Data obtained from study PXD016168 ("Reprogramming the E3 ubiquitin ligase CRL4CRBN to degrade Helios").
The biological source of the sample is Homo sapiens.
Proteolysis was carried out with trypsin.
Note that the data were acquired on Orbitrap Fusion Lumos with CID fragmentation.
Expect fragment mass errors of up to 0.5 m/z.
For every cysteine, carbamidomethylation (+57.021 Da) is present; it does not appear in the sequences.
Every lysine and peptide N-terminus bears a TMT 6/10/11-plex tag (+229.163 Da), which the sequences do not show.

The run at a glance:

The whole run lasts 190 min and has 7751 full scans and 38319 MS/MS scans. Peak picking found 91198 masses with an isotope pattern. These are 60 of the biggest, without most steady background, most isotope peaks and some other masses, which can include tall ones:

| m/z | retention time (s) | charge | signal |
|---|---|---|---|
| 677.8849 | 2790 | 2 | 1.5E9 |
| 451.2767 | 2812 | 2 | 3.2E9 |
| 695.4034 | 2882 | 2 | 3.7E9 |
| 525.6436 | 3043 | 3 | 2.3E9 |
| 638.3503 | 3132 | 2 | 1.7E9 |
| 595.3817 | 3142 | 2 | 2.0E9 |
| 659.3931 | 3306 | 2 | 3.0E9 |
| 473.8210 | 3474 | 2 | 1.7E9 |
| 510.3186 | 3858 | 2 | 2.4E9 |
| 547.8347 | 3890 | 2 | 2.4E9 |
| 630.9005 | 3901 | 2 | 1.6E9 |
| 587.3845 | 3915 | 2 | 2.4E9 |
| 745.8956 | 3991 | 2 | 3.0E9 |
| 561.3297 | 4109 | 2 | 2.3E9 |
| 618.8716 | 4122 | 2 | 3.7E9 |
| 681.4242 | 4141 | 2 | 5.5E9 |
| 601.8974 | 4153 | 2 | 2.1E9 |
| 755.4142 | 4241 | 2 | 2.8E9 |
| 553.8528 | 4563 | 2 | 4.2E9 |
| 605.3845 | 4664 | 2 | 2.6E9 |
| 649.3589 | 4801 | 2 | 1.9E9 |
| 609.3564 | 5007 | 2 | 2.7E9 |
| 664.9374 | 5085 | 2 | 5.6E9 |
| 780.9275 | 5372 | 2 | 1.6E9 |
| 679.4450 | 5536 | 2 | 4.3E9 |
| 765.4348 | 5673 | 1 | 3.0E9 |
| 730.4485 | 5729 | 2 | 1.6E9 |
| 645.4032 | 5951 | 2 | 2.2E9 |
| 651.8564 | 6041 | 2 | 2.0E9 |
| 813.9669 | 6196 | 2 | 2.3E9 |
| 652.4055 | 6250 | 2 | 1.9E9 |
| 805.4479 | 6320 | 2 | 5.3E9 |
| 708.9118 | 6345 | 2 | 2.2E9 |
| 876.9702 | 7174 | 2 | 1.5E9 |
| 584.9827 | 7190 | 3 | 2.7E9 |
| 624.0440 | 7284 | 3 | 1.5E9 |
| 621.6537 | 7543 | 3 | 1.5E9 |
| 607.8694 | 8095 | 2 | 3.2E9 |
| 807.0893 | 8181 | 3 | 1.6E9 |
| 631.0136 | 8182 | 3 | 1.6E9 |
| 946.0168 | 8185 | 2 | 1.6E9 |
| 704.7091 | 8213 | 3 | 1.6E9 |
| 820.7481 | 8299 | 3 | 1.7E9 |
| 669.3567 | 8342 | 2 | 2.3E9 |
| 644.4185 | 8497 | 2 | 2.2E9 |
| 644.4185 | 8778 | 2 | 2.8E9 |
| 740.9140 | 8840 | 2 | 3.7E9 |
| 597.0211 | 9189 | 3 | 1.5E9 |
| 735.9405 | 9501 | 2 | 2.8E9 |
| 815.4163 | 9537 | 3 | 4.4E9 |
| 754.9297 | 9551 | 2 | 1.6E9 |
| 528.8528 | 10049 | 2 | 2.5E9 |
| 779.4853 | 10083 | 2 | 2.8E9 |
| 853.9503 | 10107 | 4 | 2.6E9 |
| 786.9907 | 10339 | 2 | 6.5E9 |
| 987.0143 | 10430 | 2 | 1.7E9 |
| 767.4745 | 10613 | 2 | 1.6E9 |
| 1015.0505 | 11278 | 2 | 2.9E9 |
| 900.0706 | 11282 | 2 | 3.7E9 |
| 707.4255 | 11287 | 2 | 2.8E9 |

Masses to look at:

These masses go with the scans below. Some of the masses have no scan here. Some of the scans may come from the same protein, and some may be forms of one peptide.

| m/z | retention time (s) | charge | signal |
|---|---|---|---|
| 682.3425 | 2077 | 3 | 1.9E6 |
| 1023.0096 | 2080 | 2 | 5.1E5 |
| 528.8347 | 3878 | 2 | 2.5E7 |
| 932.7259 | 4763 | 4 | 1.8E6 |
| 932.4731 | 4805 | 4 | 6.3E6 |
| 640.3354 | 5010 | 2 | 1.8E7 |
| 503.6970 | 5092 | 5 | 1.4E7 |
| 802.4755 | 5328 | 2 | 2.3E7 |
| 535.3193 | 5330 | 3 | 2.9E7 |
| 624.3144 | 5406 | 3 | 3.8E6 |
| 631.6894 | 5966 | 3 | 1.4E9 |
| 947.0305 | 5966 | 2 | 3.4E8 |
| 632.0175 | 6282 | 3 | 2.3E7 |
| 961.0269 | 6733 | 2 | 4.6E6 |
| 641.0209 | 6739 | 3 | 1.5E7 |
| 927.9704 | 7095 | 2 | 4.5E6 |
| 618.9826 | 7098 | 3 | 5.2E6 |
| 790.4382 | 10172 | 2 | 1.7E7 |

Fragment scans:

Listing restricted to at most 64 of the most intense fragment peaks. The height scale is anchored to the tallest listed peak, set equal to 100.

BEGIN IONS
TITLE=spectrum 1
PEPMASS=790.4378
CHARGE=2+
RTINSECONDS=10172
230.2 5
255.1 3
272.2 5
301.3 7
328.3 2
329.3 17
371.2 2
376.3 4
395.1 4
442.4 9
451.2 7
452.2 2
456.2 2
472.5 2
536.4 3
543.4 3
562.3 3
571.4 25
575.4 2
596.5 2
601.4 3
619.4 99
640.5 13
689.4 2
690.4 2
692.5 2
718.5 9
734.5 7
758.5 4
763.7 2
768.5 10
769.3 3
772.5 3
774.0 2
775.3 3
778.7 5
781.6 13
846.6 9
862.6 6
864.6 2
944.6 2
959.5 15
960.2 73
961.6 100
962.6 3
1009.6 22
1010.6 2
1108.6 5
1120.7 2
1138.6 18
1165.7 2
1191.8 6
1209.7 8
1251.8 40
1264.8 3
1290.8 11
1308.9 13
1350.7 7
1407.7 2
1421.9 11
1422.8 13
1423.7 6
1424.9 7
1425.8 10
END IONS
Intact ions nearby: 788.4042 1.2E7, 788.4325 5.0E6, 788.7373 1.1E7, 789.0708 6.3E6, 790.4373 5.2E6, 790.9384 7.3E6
Peptide candidates:
#1 VLEFQDFTVPR (99%)
Source protein: Protein PRR14L (PRR14L, Q5THK1)
Annotation: 272.2 y2, 301.3 a1, 329.3 b1, 371.2 y3, 442.4 b2, 472.5 y4, 543.4 a3, 571.4 b3, 601.4 y5-H2O, 619.4 y5, 718.5 b4, 734.5 y6, 781.6 p-H2O^2+, 846.6 b5, 862.6 y7, 944.6 b6-NH3, 961.6 b6, 962.6 b6 13C, 1009.6 y8, 1010.6 y8 13C, 1108.6 b7, 1120.7 y9-H2O, 1138.6 y9, 1191.8 b8-H2O, 1209.7 b8, 1251.8 y10, 1290.8 b9-H2O, 1308.9 b9

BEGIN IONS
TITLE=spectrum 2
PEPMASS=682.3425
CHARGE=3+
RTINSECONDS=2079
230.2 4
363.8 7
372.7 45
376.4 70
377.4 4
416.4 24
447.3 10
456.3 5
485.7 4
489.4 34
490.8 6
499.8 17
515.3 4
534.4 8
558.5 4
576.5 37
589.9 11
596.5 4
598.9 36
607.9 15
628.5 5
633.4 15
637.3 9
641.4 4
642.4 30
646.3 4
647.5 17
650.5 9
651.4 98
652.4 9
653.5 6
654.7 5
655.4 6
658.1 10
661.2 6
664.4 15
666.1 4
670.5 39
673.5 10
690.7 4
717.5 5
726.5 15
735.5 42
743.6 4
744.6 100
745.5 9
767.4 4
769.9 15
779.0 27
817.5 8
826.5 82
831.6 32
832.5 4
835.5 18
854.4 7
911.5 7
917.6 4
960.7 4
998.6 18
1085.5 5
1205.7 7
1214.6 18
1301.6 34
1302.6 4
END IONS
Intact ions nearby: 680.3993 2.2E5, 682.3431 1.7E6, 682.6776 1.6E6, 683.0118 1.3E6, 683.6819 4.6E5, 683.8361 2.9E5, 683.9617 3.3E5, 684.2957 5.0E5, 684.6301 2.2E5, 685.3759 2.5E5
Peptide candidates:
#1 STSM[+15.9949]DSGSSESPASLK (99%)
Source protein: Intersectin-1 (ITSN1, Q15811)
Annotation: 372.7 y5^2+, 376.4 y1, 377.4 y1 13C, 416.4 y6^2+, 489.4 y2, 490.8 b8-H2O^2+, 499.8 b8^2+, 515.3 y8-H2O^2+, 534.4 b9-H2O^2+, 558.5 y3-H2O, 576.5 y3, 596.5 y10^2+, 598.9 b10-H2O^2+, 607.9 b10^2+, 642.4 b11-H2O^2+, 647.5 y4, 651.4 b11^2+, 726.5 y5-H2O or b13-H2O^2+, 735.5 b13^2+, 744.6 y5, 745.5 y5 13C, 767.4 b5, 769.9 b14-H2O^2+, 779.0 b14^2+, 826.5 b15-H2O^2+ or a6, 831.6 y6, 832.5 y6 13C, 835.5 b15^2+, 854.4 b6, 911.5 b7, 960.7 y7, 998.6 b8, 1085.5 b9, 1214.6 b10, 1301.6 b11, 1302.6 b11 13C

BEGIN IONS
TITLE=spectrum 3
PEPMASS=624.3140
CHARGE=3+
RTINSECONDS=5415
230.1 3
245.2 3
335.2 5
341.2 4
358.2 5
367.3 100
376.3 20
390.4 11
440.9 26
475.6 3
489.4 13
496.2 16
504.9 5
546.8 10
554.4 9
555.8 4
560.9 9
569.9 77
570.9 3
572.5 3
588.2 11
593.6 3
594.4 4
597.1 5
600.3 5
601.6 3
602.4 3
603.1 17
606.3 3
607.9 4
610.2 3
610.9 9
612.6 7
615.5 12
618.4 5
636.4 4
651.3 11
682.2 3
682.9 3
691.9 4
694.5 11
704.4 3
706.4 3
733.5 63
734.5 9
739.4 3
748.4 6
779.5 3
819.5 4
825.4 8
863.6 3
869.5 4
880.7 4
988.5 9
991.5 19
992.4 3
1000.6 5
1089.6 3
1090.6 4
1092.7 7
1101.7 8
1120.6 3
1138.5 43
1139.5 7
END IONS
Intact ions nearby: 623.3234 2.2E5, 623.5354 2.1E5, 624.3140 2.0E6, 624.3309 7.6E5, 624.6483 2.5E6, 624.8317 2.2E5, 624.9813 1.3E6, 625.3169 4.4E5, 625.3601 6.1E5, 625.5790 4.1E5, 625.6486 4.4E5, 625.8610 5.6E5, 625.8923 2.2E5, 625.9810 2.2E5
Peptide candidates:
#1 CTCPDQFPM[+15.9949]IK (99%)
Source protein: GAS2-like protein 1 (GAS2L1, Q99501)
Annotation: 367.3 y4^2+, 376.3 y1, 390.4 b1, 440.9 y5^2+, 489.4 y2, 496.2 b6^2+, 504.9 y6^2+, 560.9 b7-H2O^2+, 569.9 b7^2+, 610.9 y8^2+, 636.4 y3, 651.3 b3, 691.9 b9^2+, 733.5 y4, 734.5 y4 13C, 739.4 b10-H2O^2+, 991.5 b6, 992.4 b6 13C, 1138.5 b7, 1139.5 b7 13C

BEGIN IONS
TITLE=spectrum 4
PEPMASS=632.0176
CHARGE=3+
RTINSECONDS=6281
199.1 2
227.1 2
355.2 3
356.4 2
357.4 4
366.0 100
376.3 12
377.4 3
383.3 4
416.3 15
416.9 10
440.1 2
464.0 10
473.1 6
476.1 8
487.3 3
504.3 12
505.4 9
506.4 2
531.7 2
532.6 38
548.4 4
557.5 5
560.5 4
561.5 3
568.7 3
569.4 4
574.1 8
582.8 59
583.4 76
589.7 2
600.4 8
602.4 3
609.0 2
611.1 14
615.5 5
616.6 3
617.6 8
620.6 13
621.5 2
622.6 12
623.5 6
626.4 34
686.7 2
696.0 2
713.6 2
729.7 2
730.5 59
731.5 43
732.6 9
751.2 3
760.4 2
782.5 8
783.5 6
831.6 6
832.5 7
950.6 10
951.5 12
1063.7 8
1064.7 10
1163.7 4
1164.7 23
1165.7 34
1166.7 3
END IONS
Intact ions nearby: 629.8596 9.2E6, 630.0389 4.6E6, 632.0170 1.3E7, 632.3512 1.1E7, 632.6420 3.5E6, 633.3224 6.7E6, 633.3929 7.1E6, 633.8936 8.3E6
Peptide candidates:
#1 PYQ[+0.9840]YPALTPEQK (90%)
Source protein: Fructose-bisphosphate aldolase A (ALDOA, P04075)
Annotation: 366.0 y4^2+, 376.3 y1, 377.4 y1 13C, 416.3 y5^2+, 464.0 y6-H2O^2+, 473.1 y6^2+, 476.1 b6^2+, 487.3 y2-NH3, 504.3 y2, 532.6 b7^2+, 574.1 b8-H2O^2+, 582.8 b8^2+, 602.4 b3-NH3, 615.5 y3-H2O, 622.6 b9-H2O^2+, 626.4 p-H2O^3+, 696.0 b10^2+, 730.5 y4, 782.5 b4, 831.6 y5, 950.6 b6, 1063.7 b7, 1164.7 b8

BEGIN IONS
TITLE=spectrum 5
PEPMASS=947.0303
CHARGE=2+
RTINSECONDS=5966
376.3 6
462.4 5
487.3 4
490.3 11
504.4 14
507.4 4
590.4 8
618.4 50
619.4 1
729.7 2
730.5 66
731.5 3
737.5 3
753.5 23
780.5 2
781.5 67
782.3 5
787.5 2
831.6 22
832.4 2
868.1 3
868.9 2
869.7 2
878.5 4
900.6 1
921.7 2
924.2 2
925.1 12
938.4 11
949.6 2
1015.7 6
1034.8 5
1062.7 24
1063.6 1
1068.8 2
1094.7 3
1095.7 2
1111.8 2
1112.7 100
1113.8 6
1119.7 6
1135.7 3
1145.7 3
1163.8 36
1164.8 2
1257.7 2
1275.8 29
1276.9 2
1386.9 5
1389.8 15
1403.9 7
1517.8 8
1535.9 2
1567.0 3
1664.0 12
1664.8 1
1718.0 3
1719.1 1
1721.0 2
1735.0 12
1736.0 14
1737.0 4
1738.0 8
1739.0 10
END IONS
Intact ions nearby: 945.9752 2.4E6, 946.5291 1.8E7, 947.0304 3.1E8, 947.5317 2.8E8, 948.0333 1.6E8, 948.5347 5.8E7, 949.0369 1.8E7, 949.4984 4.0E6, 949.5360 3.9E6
Compared with scan 4, this peptide measures about 0.98 Da lighter. Shared peaks include that scan's y1, y2, y4 and y5.
Peptide candidates:
#1 PYQYPALTPEQK (99%)
Source protein: Fructose-bisphosphate aldolase A (ALDOA, P04075)
Annotation: 376.3 y1, 462.4 a2, 487.3 y2-NH3, 490.3 b2, 504.4 y2, 590.4 a3, 618.4 b3, 619.4 b3 13C, 730.5 y4, 731.5 y4 13C, 753.5 a4, 781.5 b4, 782.3 b4 13C, 831.6 y5, 832.4 y5 13C, 878.5 b5, 921.7 a6, 938.4 p-H2O^2+, 949.6 b6, 1015.7 y7, 1034.8 a7, 1062.7 b7, 1063.6 b7 13C, 1094.7 y8-H2O, 1112.7 y8, 1113.8 y8 13C, 1135.7 a8, 1145.7 b8-H2O, 1163.8 b8, 1164.8 b8 13C, 1275.8 y9, 1276.9 y9 13C, 1386.9 y10-NH3, 1389.8 b10, 1403.9 y10, 1517.8 b11, 1567.0 y11

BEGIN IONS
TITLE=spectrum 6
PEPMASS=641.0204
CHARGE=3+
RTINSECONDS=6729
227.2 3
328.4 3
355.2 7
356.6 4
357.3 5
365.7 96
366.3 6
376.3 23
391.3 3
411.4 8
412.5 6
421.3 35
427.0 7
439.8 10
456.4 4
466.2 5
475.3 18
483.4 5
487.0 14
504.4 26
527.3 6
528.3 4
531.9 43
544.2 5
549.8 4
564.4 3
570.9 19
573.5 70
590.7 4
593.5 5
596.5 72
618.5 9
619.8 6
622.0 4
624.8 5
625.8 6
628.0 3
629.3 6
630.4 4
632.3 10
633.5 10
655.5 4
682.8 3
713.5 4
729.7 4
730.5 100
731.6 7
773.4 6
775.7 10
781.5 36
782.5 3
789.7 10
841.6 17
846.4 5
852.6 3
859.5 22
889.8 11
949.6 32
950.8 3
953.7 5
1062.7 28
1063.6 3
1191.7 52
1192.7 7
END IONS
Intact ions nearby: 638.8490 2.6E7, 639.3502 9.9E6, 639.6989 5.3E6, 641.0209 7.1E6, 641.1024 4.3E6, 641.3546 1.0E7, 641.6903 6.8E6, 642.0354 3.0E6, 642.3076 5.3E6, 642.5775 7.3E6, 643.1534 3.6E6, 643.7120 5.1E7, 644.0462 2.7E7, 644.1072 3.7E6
Compared with scan 5, the neutral mass is about 27.99 Da heavier. The peaks in common include scan 5's b3, b4, b6, b7, y1, y2 and y4. Moved by the same mass: that scan's b8 to 1191.7, y5 to 859.5.
Peptide candidates:
#1 PYQYPALT[+27.9949]PEQK (90%)
Source protein: Fructose-bisphosphate aldolase A (ALDOA, P04075)
Annotation: 365.7 y4^2+, 376.3 y1, 439.8 b5^2+, 475.3 b6^2+, 487.0 y6^2+, 504.4 y2, 531.9 b7^2+, 570.9 y8^2+, 596.5 b8^2+, 618.5 b3, 633.5 y3, 713.5 y4-NH3, 730.5 y4, 731.6 y4 13C, 781.5 b4, 782.5 b4 13C, 841.6 y5-H2O, 859.5 y5, 949.6 b6, 950.8 b6 13C, 1062.7 b7, 1063.6 b7 13C, 1191.7 b8, 1192.7 b8 13C

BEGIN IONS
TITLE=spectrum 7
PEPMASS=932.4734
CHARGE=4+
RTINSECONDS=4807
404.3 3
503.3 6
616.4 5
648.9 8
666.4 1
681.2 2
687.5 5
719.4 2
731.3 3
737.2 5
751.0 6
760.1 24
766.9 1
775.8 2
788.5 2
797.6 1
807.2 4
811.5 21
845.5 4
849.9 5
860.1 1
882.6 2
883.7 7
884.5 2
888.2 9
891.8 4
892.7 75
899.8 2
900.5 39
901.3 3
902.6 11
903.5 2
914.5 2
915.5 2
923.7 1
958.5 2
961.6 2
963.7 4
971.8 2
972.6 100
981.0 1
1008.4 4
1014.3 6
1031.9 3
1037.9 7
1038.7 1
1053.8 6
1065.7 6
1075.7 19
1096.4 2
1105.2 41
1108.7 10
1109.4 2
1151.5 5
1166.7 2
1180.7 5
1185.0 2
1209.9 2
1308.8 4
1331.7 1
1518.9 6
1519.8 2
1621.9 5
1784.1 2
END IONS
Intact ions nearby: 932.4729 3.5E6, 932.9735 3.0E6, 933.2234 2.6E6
Peptide candidates:
#1 EDTGVHSQTHTQAPPQPPAPLQDYGGTAIVQTR (99%)
Source protein: Protein PRR14L (PRR14L, Q5THK1)
Annotation: 404.3 y3, 503.3 y4, 616.4 y5, 648.9 b16^3+, 687.5 y6, 760.1 y14^2+, 788.5 y7, 811.5 b13^2+, 845.5 y8, 883.7 y17-H2O^2+, 888.2 b23^3+, 892.7 y17^2+, 902.6 y9, 903.5 y9 13C, 963.7 b16-H2O^2+, 972.6 b16^2+, 1053.8 y20^2+, 1065.7 y10, 1075.7 b29^3+, 1105.2 b19^2+, 1108.7 b30^3+, 1180.7 y11, 1308.8 y12, 1518.9 y14, 1519.8 y14 13C, 1621.9 b13, 1784.1 y17

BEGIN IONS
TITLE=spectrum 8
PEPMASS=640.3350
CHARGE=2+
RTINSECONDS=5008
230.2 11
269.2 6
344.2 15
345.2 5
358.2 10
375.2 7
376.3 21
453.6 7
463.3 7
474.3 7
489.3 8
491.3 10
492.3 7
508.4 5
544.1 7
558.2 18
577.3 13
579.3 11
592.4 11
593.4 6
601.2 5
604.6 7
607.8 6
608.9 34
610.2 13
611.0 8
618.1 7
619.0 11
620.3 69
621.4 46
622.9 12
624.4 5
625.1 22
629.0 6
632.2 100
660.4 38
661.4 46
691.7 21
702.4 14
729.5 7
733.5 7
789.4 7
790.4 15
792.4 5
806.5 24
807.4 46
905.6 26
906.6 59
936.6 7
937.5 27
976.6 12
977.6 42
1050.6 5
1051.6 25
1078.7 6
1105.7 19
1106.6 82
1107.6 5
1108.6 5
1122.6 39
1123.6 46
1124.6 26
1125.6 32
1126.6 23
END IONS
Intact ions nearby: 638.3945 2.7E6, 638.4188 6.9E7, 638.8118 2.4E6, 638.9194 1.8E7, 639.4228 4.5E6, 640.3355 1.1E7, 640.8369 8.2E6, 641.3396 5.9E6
Peptide candidates:
#1 NFEWVAER (99%)
Source protein: Bifunctional phosphoribosylaminoimidazole carboxylase/phosphoribosylaminoimidazole succinocarboxamide synthetase (PAICS, P22234)
Annotation: 344.2 b1, 358.2 y3-NH3, 375.2 y3, 463.3 a2, 491.3 b2, 592.4 a3, 620.3 b3, 632.2 p-NH3^2+, 660.4 y5, 806.5 b4, 905.6 b5, 936.6 y7, 976.6 b6, 1105.7 b7

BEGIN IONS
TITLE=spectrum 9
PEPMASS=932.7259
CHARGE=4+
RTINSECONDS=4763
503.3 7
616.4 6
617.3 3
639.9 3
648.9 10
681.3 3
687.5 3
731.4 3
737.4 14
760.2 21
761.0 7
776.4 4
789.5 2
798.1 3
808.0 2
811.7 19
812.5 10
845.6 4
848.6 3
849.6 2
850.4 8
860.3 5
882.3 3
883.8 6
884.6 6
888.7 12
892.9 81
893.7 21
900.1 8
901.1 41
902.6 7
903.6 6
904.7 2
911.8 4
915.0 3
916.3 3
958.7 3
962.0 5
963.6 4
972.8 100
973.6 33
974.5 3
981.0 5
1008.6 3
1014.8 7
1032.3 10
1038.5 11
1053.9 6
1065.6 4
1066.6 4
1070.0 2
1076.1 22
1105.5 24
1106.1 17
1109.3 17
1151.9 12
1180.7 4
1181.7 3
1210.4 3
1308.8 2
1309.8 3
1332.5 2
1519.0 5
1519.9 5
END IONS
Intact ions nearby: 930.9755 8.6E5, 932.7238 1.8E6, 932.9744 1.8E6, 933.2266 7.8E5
Peptide candidates:
#1 EDTGVHSQTHTQAPPQPPAPLQDYGGTAIVQTR selected as M+1 (55%)
#2 EDTGVHSQ[+0.9840]THTQAPPQPPAPLQDYGGTAIVQTR (20%)
#3 EDTGVHSQTHTQ[+0.9840]APPQPPAPLQDYGGTAIVQTR (15%)
The extra dalton could be deamidation or an isotope peak.
Source protein: Protein PRR14L (PRR14L, Q5THK1)
Annotation, taking the likeliest candidate: 503.3 y4, 616.4 y5, 648.9 b16^3+, 687.5 y6, 731.4 b5, 737.4 b19^3+, 760.2 y14^2+, 811.7 b13^2+, 845.6 y8, 850.4 b6-H2O, 892.9 y17^2+, 902.6 y9, 972.8 b16^2+, 1105.5 b19^2+, 1180.7 y11, 1181.7 y11 13C, 1210.4 b21^2+, 1308.8 y12, 1519.0 y14, 1519.9 y14 13C

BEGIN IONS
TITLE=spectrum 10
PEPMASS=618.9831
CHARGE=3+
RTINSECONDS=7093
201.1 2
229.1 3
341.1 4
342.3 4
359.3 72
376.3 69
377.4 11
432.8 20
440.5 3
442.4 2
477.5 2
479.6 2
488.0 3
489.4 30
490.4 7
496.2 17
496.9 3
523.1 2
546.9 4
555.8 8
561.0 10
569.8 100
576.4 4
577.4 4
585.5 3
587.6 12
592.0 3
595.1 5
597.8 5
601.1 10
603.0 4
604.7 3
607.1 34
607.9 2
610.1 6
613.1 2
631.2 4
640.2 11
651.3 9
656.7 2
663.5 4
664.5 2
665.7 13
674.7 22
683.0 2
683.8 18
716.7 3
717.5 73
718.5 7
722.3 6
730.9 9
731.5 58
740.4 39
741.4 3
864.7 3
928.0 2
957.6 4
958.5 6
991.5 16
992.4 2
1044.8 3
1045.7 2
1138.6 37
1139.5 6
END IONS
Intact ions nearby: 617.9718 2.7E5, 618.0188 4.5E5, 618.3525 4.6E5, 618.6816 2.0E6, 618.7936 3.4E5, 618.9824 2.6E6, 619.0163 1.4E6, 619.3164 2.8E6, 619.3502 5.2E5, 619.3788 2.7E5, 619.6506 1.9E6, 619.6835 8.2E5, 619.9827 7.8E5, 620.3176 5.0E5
Against scan 3, this peptide measures about 15.99 Da lighter. The peaks in common include scan 3's b3, b6, b6^2+, b7, b7^2+, y1 and y2. Shifted by that mass, divided by the ion's charge: scan 3's b9^2+ to 683.8, y4 to 717.5, y5^2+ to 432.8, y6^2+ to 496.9, y8^2+ to 603.0.
Peptide candidates:
#1 CTCPDQFPMIK (99%)
Source protein: GAS2-like protein 1 (GAS2L1, Q99501)
Annotation: 359.3 y4^2+ or y1-NH3, 376.3 y1, 377.4 y1 13C, 432.8 y5^2+, 489.4 y2, 490.4 y2 13C, 496.2 b6^2+, 496.9 y6^2+, 561.0 b7-H2O^2+, 569.8 b7^2+, 603.0 y8^2+, 651.3 b3, 683.0 y9^2+, 683.8 b9^2+, 717.5 y4, 718.5 y4 13C, 731.5 b10-H2O^2+, 740.4 b10^2+, 864.7 y5, 991.5 b6, 992.4 b6 13C, 1138.6 b7, 1139.5 b7 13C

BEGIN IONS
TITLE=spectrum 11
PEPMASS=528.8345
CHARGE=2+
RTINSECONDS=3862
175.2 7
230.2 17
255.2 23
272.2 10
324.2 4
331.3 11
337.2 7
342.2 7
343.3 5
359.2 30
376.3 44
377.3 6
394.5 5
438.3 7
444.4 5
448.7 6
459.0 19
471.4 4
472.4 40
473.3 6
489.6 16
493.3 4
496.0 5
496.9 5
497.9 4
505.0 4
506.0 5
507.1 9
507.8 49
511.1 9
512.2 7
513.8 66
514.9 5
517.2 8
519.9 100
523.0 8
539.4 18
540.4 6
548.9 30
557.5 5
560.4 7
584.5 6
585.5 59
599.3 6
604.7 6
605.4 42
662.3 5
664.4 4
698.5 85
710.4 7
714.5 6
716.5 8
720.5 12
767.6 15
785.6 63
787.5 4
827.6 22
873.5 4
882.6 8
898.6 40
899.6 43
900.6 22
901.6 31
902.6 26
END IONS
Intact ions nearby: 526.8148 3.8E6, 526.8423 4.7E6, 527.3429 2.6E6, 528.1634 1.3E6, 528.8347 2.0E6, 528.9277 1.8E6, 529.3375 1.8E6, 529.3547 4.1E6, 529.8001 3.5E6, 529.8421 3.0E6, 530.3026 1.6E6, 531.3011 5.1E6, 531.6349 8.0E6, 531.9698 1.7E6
Peptide candidates:
#1 ELILSPR (95%)
Source protein: Stathmin (STMN1, P16949)
Annotation: 175.2 y1, 255.2 y2-NH3, 272.2 y2, 331.3 a1, 342.2 y3-NH3, 359.2 y3 or b1, 444.4 a2, 472.4 y4 or b2, 519.9 p-H2O^2+, 557.5 a3, 585.5 y5 or b3, 698.5 y6, 767.6 b5-H2O, 785.6 b5, 882.6 b6

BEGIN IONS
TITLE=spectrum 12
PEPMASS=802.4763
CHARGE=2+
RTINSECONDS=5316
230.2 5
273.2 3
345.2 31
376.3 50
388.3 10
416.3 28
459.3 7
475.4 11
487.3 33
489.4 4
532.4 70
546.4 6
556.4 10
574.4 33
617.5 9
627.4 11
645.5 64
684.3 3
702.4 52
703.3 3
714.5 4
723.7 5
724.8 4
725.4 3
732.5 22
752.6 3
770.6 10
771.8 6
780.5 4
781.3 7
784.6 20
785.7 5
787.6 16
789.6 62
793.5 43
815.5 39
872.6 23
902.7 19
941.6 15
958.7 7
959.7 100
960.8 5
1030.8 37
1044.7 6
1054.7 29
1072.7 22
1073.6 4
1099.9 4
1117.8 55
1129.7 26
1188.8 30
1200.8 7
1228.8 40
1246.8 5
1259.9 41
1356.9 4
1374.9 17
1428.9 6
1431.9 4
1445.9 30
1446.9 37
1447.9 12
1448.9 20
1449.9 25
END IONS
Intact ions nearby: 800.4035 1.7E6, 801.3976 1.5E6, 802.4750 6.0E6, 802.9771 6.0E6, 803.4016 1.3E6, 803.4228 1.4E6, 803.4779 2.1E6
Peptide candidates:
#1 DAASAGLGSIGVK (99%)
Source protein: Splicing factor, arginine/serine-rich 19 (SCAF1, Q9H7N4)
Annotation: 345.2 b1, 376.3 y1, 388.3 a2, 416.3 b2, 459.3 a3, 475.4 y2, 487.3 b3, 532.4 y3, 546.4 a4, 556.4 b4-H2O, 574.4 b4, 617.5 a5, 627.4 b5-H2O, 645.5 y4, 684.3 b6-H2O, 702.4 b6, 703.3 b6 13C, 714.5 y5-H2O, 732.5 y5, 787.6 a7, 789.6 y6, 793.5 p-H2O^2+, 815.5 b7, 872.6 b8, 902.7 y7, 941.6 b9-H2O, 959.7 y8, 960.8 y8 13C, 1030.8 y9, 1044.7 a10, 1054.7 b10-H2O, 1072.7 b10, 1073.6 b10 13C, 1099.9 y10-H2O, 1117.8 y10, 1129.7 b11, 1188.8 y11, 1200.8 a12, 1228.8 b12, 1259.9 y12

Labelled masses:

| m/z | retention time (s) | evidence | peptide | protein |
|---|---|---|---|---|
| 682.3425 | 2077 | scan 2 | STSM[+15.9949]DSGSSESPASLK | ITSN1 |
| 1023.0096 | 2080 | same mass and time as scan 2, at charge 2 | STSM[+15.9949]DSGSSESPASLK | ITSN1 |
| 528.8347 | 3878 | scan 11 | ELILSPR | STMN1 |
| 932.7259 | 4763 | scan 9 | EDTGVHSQTHTQAPPQPPAPLQDYGGTAIVQTR selected as M+1 (uncertain) | PRR14L |
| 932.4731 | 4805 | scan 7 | EDTGVHSQTHTQAPPQPPAPLQDYGGTAIVQTR | PRR14L |
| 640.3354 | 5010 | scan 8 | NFEWVAER | PAICS |
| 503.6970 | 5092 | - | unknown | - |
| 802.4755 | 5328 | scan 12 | DAASAGLGSIGVK | SCAF1 |
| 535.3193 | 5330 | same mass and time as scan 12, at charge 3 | DAASAGLGSIGVK | SCAF1 |
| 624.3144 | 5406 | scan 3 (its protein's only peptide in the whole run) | CTCPDQFPM[+15.9949]IK | GAS2L1 (rests on one peptide) |
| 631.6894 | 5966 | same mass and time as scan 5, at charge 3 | PYQYPALTPEQK | ALDOA |
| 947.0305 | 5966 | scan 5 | PYQYPALTPEQK | ALDOA |
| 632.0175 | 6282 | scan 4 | PYQ[+0.9840]YPALTPEQK | ALDOA |
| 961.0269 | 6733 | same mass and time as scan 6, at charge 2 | PYQYPALT[+27.9949]PEQK | ALDOA |
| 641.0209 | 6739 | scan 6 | PYQYPALT[+27.9949]PEQK | ALDOA |
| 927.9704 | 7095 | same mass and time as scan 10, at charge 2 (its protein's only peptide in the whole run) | CTCPDQFPMIK | GAS2L1 (rests on one peptide) |
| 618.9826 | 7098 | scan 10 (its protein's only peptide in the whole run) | CTCPDQFPMIK | GAS2L1 (rests on one peptide) |
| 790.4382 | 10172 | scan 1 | VLEFQDFTVPR | PRR14L |

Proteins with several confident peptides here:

- Scans 1, 7 and 9: 2 peptides of Protein PRR14L (PRR14L, Q5THK1). These scans cover residues 1780-1812 and 2087-2097 of its 2151 residues.